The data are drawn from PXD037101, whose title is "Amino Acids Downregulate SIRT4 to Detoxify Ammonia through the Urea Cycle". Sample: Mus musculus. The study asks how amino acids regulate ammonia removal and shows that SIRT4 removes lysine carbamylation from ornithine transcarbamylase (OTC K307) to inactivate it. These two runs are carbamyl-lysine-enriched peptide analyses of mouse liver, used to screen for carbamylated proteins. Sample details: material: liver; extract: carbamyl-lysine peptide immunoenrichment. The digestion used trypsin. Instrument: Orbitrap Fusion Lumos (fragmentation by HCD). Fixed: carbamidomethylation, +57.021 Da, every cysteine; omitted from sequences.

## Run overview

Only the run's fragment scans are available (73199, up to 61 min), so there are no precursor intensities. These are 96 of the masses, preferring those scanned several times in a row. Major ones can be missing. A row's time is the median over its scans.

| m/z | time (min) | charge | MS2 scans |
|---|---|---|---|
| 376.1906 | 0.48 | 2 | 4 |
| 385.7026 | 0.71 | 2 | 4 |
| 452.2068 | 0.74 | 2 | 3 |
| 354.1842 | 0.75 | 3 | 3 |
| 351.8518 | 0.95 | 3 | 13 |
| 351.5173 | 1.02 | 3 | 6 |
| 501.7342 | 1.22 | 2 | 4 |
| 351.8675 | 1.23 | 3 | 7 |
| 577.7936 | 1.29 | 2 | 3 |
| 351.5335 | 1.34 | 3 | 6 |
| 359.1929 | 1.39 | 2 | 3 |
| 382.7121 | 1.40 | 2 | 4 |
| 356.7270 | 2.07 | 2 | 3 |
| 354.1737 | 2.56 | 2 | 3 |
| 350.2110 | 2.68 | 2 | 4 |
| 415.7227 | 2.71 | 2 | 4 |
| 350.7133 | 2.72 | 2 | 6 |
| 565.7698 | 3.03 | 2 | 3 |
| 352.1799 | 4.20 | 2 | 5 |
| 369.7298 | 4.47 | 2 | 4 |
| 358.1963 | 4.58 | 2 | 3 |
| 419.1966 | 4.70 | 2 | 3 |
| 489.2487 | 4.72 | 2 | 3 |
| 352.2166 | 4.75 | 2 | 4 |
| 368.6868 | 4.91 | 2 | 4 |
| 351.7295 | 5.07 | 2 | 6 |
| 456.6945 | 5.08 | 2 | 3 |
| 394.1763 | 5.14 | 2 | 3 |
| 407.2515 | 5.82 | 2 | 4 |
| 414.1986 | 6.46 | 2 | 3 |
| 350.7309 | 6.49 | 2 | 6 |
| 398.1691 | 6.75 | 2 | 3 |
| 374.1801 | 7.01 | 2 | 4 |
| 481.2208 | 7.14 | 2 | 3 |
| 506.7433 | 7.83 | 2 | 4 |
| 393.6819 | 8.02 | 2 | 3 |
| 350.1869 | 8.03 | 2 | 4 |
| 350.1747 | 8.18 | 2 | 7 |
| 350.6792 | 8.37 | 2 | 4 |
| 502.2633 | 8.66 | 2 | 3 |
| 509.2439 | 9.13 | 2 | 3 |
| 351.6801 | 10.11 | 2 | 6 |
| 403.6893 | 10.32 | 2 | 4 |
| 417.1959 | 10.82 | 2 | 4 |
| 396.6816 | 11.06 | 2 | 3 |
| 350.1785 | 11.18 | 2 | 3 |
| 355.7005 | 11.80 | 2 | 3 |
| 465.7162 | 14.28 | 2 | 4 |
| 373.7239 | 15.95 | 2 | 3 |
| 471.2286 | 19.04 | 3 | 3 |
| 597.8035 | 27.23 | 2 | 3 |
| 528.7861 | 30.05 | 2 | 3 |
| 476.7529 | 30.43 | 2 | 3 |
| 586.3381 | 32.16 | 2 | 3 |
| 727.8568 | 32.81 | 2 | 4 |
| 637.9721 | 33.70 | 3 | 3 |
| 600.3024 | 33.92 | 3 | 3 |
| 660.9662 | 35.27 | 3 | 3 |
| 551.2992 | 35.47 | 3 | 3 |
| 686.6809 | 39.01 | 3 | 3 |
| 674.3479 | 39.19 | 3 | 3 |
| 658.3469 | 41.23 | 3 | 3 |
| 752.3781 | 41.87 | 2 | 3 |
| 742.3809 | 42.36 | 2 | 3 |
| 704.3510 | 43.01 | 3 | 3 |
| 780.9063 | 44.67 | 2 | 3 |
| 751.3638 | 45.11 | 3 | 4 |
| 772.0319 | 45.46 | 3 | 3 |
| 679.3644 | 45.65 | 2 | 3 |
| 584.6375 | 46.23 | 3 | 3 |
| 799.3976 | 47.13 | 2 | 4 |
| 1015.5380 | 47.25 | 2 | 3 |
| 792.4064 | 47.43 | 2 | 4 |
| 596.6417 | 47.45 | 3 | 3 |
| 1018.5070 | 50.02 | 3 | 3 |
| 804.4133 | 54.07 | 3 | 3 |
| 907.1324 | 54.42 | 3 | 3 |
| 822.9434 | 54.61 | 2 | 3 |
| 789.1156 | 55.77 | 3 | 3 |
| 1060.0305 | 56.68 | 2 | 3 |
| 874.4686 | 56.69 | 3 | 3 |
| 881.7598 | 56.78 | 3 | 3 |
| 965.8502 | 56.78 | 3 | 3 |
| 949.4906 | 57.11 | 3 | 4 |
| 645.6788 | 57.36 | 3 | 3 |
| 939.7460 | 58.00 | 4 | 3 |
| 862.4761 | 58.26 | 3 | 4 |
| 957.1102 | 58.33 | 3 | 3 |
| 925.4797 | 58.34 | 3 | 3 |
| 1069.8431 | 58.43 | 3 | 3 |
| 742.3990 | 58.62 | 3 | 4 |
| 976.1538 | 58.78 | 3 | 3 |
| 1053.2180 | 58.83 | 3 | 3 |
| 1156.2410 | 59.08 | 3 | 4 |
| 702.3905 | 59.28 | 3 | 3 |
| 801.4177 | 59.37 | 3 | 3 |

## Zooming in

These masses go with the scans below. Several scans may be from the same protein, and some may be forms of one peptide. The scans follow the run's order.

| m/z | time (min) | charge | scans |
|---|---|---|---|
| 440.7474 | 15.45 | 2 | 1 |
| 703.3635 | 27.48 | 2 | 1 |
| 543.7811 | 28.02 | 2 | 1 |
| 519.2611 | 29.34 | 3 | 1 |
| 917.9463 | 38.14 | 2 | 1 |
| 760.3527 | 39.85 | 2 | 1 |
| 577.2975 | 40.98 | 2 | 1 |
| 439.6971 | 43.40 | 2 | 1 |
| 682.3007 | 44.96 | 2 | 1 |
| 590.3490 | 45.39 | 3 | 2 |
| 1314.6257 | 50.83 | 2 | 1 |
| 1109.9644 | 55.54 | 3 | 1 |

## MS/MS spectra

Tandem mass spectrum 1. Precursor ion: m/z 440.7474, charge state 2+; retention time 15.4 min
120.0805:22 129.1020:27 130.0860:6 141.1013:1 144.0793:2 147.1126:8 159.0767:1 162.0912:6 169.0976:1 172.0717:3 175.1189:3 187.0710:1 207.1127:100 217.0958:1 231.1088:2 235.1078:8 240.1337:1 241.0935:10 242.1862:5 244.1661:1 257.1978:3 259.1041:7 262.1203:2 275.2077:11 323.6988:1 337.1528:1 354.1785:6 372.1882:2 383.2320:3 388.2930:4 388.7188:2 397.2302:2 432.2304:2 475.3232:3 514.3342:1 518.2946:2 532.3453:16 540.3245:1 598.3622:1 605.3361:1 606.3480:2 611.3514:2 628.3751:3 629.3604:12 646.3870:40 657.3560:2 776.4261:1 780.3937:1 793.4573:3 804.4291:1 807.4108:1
Fragment assignments: 207.1127: a2; 646.3870: y6; 129.1020: y1-H2O; 120.0805: F immonium; 532.3453: y5; 629.3604: y6-NH3; 275.2077: y2; 241.0935: int(NGS-H2O); 235.1078: b2; 147.1126: y1; 259.1041: int(NGS); 130.0860: y1-NH3; 242.1862: int(LK); 388.2930: y3; 172.0717: int(NG); 475.3232: y4; 793.4573: y7; 628.3751: y6-H2O; 257.1978: y2-H2O; 397.2302: y7²⁺; 388.7188: y7-NH3²⁺; 262.1203: int(FN); 372.1882: int(NGSL); 432.2304: precursor-NH3²⁺; 323.6988: y6²⁺; 514.3342: y5-H2O; 217.0958: b2-H2O; 776.4261: y7-NH3
Top candidate: SFNGSLKK (0.99)

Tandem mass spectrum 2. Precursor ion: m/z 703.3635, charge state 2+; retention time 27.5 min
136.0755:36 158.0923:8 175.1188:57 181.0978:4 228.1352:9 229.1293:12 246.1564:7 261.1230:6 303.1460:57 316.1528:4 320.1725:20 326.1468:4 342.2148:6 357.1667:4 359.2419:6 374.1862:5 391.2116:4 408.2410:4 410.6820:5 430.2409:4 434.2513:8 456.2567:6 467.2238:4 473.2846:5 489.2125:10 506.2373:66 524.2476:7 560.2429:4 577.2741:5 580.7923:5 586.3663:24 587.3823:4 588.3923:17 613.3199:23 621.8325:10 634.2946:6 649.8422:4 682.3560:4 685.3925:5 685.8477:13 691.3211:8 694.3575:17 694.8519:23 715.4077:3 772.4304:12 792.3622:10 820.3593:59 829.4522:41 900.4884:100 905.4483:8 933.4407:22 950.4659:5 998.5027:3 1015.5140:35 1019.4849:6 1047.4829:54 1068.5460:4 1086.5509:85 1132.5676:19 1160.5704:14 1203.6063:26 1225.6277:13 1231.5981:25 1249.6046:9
Fragment assignments: 900.4884: y9; 1086.5509: y11; 506.2373: b4; 820.3593: b8; 175.1188: y1; 303.1460: b2-NH3; 1047.4829: b10; 829.4522: y8; 136.0755: Y immonium; 1015.5140: y10; 1203.6063: a12; 1231.5981: b12; 586.3663: y5; 694.8519: precursor-NH3²⁺; 613.3199: y12-NH3²⁺; 933.4407: b9; 320.1725: b2; 1132.5676: a11; 694.3575: precursor-H2O²⁺; 1160.5704: b11; 1225.6277: y12-NH3; 229.1293: y2-NH3; 772.4304: y7; 489.2125: b4-NH3; 621.8325: y12²⁺; 792.3622: a8; 228.1352: int(LN); 158.0923: y1-NH3; 905.4483: a9; 691.3211: b7; 524.2476: b10²⁺; 246.1564: y2; 456.2567: y4-NH3; 359.2419: y3; 342.2148: y3-NH3; 1019.4849: a10; 634.2946: b6; 410.6820: b8²⁺; 374.1862: b3-NH3; 580.7923: b11²⁺; 577.2741: b5; 473.2846: y4; 391.2116: b3; 467.2238: b9²⁺; 1068.5460: y11-H2O; 560.2429: b5-NH3; 998.5027: y10-NH3; 715.4077: y6
Top candidate: YRADAGGELNLAR (0.99)

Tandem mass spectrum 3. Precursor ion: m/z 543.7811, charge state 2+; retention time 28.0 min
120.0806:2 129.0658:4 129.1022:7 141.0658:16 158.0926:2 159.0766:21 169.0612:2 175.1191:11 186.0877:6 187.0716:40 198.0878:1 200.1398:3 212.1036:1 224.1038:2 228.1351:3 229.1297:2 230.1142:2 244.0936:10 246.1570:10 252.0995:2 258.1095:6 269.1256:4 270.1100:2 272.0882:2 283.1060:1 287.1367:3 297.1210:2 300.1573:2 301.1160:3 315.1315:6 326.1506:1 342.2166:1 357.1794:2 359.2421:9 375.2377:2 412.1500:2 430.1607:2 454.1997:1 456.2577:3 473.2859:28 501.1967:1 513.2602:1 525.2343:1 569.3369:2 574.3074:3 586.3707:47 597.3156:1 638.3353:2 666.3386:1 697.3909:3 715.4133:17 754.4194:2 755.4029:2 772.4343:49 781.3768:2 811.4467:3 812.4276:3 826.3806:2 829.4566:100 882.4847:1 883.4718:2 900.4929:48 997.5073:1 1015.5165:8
Compared with scan 2, this peptide measures about 319.16 Da lighter. Shared peaks include that scan's y3, y4, y5, y6, y7, y8, y9 and y10. Moved by the same mass: that scan's b4 to 187.0716 (b2 here), b5 to 258.1095 (b3 here), b6 to 315.1315 (b4 here), b8 to 501.1967 (b6 here).
Fragment assignments: 829.4566: y8; 772.4343: y7; 900.4929: y9; 586.3707: y5; 187.0716: b2; 473.2859: y4; 159.0766: a2; 715.4133: y6; 175.1191: y1; 244.0936: int(DAG); 246.1570: y2; 359.2421: y3; 1015.5165: y10; 186.0877: int(AGG); 258.1095: b3; 315.1315: b4; 129.0658: int(AG); 456.2577: y4-NH3; 301.1160: int(DAGG); 812.4276: y8-NH3; 228.1351: int(LN); 811.4467: y8-H2O; 200.1398: int(LN-CO); 287.1367: a4; 297.1210: b4-H2O; 754.4194: y7-H2O; 755.4029: y7-NH3; 357.1794: int(ELN); 229.1297: y2-NH3; 230.1142: a3; 883.4718: y9-NH3; 169.0612: b2-H2O; 158.0926: y1-NH3; 300.1573: int(GEL); 501.1967: b6; 997.5073: y10-H2O; 882.4847: y9-H2O; 342.2166: y3-NH3
Top candidate: ADAGGELNLAR (0.99)

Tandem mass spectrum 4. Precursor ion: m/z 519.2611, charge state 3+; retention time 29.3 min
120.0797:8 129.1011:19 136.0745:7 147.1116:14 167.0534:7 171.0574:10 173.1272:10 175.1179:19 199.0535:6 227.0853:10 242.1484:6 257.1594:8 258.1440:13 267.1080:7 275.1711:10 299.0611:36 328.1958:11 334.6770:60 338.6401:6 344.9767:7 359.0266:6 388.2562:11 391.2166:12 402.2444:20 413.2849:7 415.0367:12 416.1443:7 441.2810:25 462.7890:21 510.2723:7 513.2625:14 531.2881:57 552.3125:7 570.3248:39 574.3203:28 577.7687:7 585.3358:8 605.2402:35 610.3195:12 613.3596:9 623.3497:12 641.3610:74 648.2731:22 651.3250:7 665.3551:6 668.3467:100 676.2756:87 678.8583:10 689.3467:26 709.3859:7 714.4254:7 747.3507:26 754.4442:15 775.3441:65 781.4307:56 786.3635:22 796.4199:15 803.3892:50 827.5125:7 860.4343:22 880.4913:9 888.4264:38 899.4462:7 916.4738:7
Fragment assignments: 668.3467: y5; 676.2756: b6; 775.3441: b7; 334.6770: y5²⁺; 531.2881: y4; 781.4307: y6; 888.4264: b8; 605.2402: b5; 747.3507: a7; 860.4343: a8; 402.2444: y3; 175.1179: y1; 513.2625: precursor-H2O³⁺; 391.2166: y6²⁺; 227.0853: b2-H2O; 880.4913: y7; 267.1080: int(HE); 577.7687: b10²⁺; 651.3250: y5-NH3; 136.0745: Y immonium
Top candidate: M[Oxidation]PYT[Dehydrated]NAVIHEVQR (0.60) / MP[Oxidation]YT[Dehydrated]NAVIHEVQR (0.05)
Same sequence; the site is what is uncertain.

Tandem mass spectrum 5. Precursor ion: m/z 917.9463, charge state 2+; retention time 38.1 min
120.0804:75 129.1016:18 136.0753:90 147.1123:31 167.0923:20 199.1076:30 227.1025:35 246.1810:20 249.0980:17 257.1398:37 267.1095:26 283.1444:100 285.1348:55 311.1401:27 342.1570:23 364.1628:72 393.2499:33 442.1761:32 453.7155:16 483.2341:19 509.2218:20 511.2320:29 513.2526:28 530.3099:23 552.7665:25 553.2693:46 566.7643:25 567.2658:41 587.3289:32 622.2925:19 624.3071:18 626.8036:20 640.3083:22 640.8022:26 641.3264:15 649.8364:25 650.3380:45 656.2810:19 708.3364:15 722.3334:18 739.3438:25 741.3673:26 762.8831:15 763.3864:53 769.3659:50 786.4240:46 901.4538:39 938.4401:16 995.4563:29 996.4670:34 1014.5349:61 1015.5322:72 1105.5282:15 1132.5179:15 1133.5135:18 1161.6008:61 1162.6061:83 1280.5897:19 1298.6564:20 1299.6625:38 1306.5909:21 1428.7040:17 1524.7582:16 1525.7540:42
Fragment assignments: 283.1444: a2; 136.0753: Y immonium; 1162.6061: y10 isotope; 120.0804: F immonium; 1015.5322: y9 isotope; 364.1628: int(PEH); 1161.6008: y10; 1014.5349: y9; 786.4240: y7; 901.4538: y8; 393.2499: y3; 587.3289: y5; 147.1123: y1; 511.2320: int(PEHF); 311.1401: b2; 739.3438: int(PEHFLD); 649.8364: y11²⁺; 530.3099: y4; 342.1570: int(GHF); 1298.6564: y11; 246.1810: y2; 656.2810: b5-H2O; 129.1016: y1-H2O; 1524.7582: y13; 641.3264: y11-NH3²⁺; 762.8831: y13²⁺
Top candidate: FYPEHFLDAQGHFVK (0.99)

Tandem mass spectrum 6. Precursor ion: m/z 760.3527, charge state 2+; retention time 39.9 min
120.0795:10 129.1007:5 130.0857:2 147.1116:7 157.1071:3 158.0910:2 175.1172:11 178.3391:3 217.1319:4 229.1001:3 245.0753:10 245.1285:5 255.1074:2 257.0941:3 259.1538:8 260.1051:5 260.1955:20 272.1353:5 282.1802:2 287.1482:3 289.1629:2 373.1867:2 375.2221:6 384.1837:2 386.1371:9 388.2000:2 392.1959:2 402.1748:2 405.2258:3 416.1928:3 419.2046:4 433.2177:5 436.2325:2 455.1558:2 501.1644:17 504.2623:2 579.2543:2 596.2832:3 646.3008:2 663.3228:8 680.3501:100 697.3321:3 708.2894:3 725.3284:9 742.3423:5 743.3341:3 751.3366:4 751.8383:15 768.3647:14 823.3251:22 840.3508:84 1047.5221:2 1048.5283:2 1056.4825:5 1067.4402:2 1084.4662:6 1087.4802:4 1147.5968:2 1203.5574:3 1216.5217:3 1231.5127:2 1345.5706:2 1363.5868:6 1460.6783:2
Fragment assignments: 680.3501: y5; 840.3508: b6; 823.3251: b6-NH3; 751.8383: precursor-NH3²⁺; 175.1172: y1; 120.0795: F immonium; 245.0753: int(ED); 725.3284: b5; 663.3228: y5-NH3; 1363.5868: y10; 1084.4662: b8; 433.2177: b3; 245.1285: int(PF); 272.1353: y2-NH3; 751.3366: precursor-H2O²⁺; 217.1319: int(PF-CO); 1087.4802: y8; 419.2046: y3-NH3; 1216.5217: y9; 708.2894: b5-NH3; 157.1071: y1-H2O; 287.1482: b2-NH3; 416.1928: b3-NH3; 697.3321: a5; 405.2258: a3; 596.2832: b4; 436.2325: y3; 392.1959: int(PFF); 289.1629: y2; 1345.5706: b10; 158.0910: y1-NH3; 1067.4402: b8-NH3; 579.2543: b4-NH3
Top candidate: RFEYEDPFFNR (0.99)

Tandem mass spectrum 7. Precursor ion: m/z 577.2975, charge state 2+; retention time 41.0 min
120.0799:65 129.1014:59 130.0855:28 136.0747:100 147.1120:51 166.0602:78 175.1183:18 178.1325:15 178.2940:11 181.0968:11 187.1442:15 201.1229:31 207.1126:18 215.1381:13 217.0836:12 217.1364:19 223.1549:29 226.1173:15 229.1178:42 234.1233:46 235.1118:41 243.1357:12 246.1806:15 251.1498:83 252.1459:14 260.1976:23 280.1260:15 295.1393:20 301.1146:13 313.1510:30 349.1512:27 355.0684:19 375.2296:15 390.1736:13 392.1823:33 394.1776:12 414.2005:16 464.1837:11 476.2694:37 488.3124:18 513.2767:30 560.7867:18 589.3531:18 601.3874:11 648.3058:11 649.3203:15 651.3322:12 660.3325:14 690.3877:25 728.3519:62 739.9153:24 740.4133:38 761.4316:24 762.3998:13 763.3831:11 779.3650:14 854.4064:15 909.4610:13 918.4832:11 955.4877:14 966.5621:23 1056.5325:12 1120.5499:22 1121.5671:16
Fragment assignments: 728.3519: y6; 313.1510: b3; 295.1393: b3-H2O; 175.1183: y1; 955.4877: y8; 1056.5325: y9; 181.0968: b2-H2O
Top candidate: PTNLPHMTSR (0.65)

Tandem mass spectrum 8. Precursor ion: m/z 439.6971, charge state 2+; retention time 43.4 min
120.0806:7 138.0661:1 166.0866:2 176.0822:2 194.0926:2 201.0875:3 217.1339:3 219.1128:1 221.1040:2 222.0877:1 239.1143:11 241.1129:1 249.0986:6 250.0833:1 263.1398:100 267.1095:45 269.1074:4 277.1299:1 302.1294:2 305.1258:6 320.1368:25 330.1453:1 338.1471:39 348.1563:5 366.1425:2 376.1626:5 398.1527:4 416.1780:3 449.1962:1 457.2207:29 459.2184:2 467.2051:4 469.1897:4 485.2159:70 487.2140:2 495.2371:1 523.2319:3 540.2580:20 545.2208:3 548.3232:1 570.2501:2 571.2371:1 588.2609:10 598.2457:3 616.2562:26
Fragment assignments: 263.1398: y2; 485.2159: b4; 267.1095: b2; 338.1471: b3; 457.2207: a4; 616.2562: b5; 320.1368: b3-H2O; 239.1143: a2; 588.2609: a5; 120.0806: F immonium; 249.0986: b2-H2O; 348.1563: b6-H2O²⁺; 467.2051: b4-H2O; 201.0875: int(EA); 598.2457: b5-H2O; 166.0866: y1; 219.1128: int(AF)
Top candidate: HEAFMPF (0.95)

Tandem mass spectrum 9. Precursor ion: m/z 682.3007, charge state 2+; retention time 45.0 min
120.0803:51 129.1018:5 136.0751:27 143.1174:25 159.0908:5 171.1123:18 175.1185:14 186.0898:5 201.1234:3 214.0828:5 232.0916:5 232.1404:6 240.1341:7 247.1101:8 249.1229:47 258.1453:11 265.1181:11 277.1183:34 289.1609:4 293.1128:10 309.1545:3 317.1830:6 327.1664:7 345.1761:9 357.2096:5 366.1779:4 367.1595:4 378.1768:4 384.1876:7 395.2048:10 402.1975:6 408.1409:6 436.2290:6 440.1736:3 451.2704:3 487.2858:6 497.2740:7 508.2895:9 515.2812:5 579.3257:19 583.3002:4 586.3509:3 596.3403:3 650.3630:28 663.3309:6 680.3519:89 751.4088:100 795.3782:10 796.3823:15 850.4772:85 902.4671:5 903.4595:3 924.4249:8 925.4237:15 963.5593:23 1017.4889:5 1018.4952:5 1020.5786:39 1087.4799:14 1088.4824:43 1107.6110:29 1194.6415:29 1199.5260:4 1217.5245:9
Against scan 6, the neutral mass is about 156.10 Da lighter. Shared peaks include that scan's y1, y2, y3, y5 and y8. Moved by the same mass: that scan's b3 to 277.1183 (b2 here).
Fragment assignments: 680.3519: y5; 120.0803: F immonium; 249.1229: a2; 277.1183: b2; 136.0751: Y immonium; 1087.4799: y8; 175.1185: y1; 795.3782: y6; 924.4249: y7; 663.3309: y5-NH3; 408.1409: int(YED); 436.2290: y3; 583.3002: y4; 289.1609: y2
Top candidate: FEYEDPFFNR (0.99)
Apparently also in the isolation window: GLSSGLVTAALYGR/2 at m/z 682.88, with 171.1123: b2; 232.1404: y2; 258.1453: b3; 345.1761: b4; 395.2048: y3; 402.1975: b5; 508.2895: y4; 515.2812: b6; 579.3257: y5; 650.3630: y6; 751.4088: y7; 850.4772: y8; 963.5593: y9; 1020.5786: y10; 1107.6110: y11; 1194.6415: y12

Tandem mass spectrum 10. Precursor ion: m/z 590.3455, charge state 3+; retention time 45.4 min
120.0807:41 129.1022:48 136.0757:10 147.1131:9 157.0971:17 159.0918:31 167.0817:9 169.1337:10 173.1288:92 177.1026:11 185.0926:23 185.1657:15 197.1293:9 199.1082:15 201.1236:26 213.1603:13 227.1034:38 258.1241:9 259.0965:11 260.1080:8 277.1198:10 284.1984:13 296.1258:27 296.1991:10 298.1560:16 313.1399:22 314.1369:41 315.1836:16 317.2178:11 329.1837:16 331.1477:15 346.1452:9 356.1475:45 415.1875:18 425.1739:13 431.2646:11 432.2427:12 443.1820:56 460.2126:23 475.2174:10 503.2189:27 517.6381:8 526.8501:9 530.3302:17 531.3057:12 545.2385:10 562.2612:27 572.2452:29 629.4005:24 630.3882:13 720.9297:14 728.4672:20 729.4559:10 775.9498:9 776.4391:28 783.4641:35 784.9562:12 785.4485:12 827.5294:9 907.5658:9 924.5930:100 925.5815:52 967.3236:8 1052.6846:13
Fragment assignments: 924.5930: y9; 173.1288: a2; 129.1022: y1-H2O; 159.0918: W immonium; 776.4391: y14-NH3²⁺; 201.1236: b2; 629.4005: y6; 728.4672: y7; 530.3302: y5; 329.1837: b3; 720.9297: y13²⁺; 1052.6846: y10; 784.9562: y14²⁺; 317.2178: y3; 431.2646: y4; 296.1991: int(PVV); 526.8501: y10²⁺; 827.5294: y8; 147.1131: y1; 907.5658: y9-NH3
Top candidate: SLQMAWKPVVVVNGLK (0.99)

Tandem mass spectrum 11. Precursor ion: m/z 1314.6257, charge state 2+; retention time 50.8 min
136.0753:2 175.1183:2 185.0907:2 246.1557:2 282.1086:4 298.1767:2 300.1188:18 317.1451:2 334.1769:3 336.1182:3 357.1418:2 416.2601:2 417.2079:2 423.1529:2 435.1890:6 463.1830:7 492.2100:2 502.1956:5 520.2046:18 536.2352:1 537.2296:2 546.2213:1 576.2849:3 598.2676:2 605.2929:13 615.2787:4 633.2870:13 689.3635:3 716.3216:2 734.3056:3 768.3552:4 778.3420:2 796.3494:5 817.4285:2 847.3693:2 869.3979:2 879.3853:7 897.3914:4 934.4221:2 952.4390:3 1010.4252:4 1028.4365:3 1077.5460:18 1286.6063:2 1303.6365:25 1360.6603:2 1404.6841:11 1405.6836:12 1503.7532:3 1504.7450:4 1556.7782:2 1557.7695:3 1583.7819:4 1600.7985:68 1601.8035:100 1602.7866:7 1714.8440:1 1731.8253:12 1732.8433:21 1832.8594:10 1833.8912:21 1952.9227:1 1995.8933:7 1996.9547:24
Fragment assignments: 1601.8035: y14 isotope; 1600.7985: y14; 1303.6365: y11; 1732.8433: y15 isotope; 1077.5460: y9; 520.2046: b5; 300.1188: b3; 605.2929: a6; 633.2870: b6; 1731.8253: y15; 1405.6836: y12 isotope; 1404.6841: y12; 1832.8594: y16; 879.3853: b8-H2O; 463.1830: b4; 796.3494: b7; 502.1956: b5-H2O; 768.3552: a7; 897.3914: b8; 615.2787: b6-H2O; 1583.7819: y14-NH3; 1504.7450: y13 isotope; 1010.4252: b9-H2O; 282.1086: b3-H2O; 334.1769: int(YGI); 1503.7532: y13; 1028.4365: b9; 336.1182: int(DYG); 689.3635: y6; 576.2849: y5; 175.1183: y1; 492.2100: a5; 246.1557: y2; 136.0753: Y immonium; 778.3420: b7-H2O; 416.2601: y4; 1286.6063: y11-NH3; 298.1767: int(PVT); 817.4285: y7; 185.0907: b2; 869.3979: a8; 1714.8440: y15-NH3
Top candidate: PSDYGIYTMPVTPEPYQLCAVAR (0.99)

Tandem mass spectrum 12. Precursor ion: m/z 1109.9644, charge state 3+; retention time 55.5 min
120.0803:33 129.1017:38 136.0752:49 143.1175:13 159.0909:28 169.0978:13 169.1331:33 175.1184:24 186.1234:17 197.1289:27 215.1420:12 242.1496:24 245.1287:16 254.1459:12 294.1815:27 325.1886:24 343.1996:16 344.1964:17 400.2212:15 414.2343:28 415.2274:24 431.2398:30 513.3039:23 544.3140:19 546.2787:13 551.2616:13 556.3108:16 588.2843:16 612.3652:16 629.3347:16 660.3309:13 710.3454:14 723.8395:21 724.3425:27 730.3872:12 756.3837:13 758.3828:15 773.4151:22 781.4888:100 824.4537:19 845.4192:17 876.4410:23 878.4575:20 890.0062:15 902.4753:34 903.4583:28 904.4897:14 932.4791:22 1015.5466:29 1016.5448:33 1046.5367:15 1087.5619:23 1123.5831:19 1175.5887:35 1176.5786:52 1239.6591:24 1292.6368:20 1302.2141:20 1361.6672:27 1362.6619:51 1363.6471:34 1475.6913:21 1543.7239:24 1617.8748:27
Fragment assignments: 781.4888: y7; 136.0752: Y immonium; 414.2343: b5; 294.1815: int(PPV); 1617.8748: y14; 175.1184: y1; 325.1886: b4-H2O; 242.1496: int(AAV); 513.3039: b6; 343.1996: b4; 612.3652: b7; 143.1175: a2; 254.1459: b3-H2O
Top candidate: GITAAVVINGSVAAVGNTISYKDETIPPVSLLR at M+2 (0.40) / GITAAVVIN[Deamidated]GSVAAVGNTISYKDETIPPVSLLR at M+1 (0.15)
The extra dalton could be deamidation or an isotope peak.

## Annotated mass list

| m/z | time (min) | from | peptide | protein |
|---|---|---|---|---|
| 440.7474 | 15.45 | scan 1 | SFNGSLKK | Nqo2 |
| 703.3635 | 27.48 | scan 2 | YRADAGGELNLAR | Acot2 |
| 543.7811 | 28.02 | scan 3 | ADAGGELNLAR | Acot2 |
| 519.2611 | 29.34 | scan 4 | M[Oxidation]PYT[Dehydrated]NAVIHEVQR (uncertain) | Cyp2d26 (or a close relative), if the peptide is right |
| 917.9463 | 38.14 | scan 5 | FYPEHFLDAQGHFVK | Cyp2d26 |
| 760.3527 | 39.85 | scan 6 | RFEYEDPFFNR | Cyp2d26 |
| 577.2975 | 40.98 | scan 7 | PTNLPHMTSR (uncertain) | Cyp2d26, if the peptide is right |
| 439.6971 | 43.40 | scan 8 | HEAFMPF | Cyp2d26 |
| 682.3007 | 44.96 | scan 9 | FEYEDPFFNR | Cyp2d26 |
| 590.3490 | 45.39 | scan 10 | SLQMAWKPVVVVNGLK | Cyp2d26 |
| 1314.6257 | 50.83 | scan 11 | PSDYGIYTMPVTPEPYQLCAVAR | Cyp2d26 |
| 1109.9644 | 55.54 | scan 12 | GITAAVVINGSVAAVGNTISYKDETIPPVSLLR at M+2 (only a guess) | Acot2, if the peptide is right |

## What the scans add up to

- Scans 2 and 3: 2 peptides of Acyl-coenzyme A thioesterase 2, mitochondrial (Acot2, Q9QYR9). These scans cover residues 93-105 of its 453 residues. Scan 12 may belong here too.
- Scans 5, 6, 8, 9, 10 and 11: 6 peptides of Cytochrome P450 2D26 (Cyp2d26, Q8CIM7). These scans cover residues 73-88, 197-207, 418-439 and 478-500 of its 500 residues. Scans 4 and 7 may belong here too.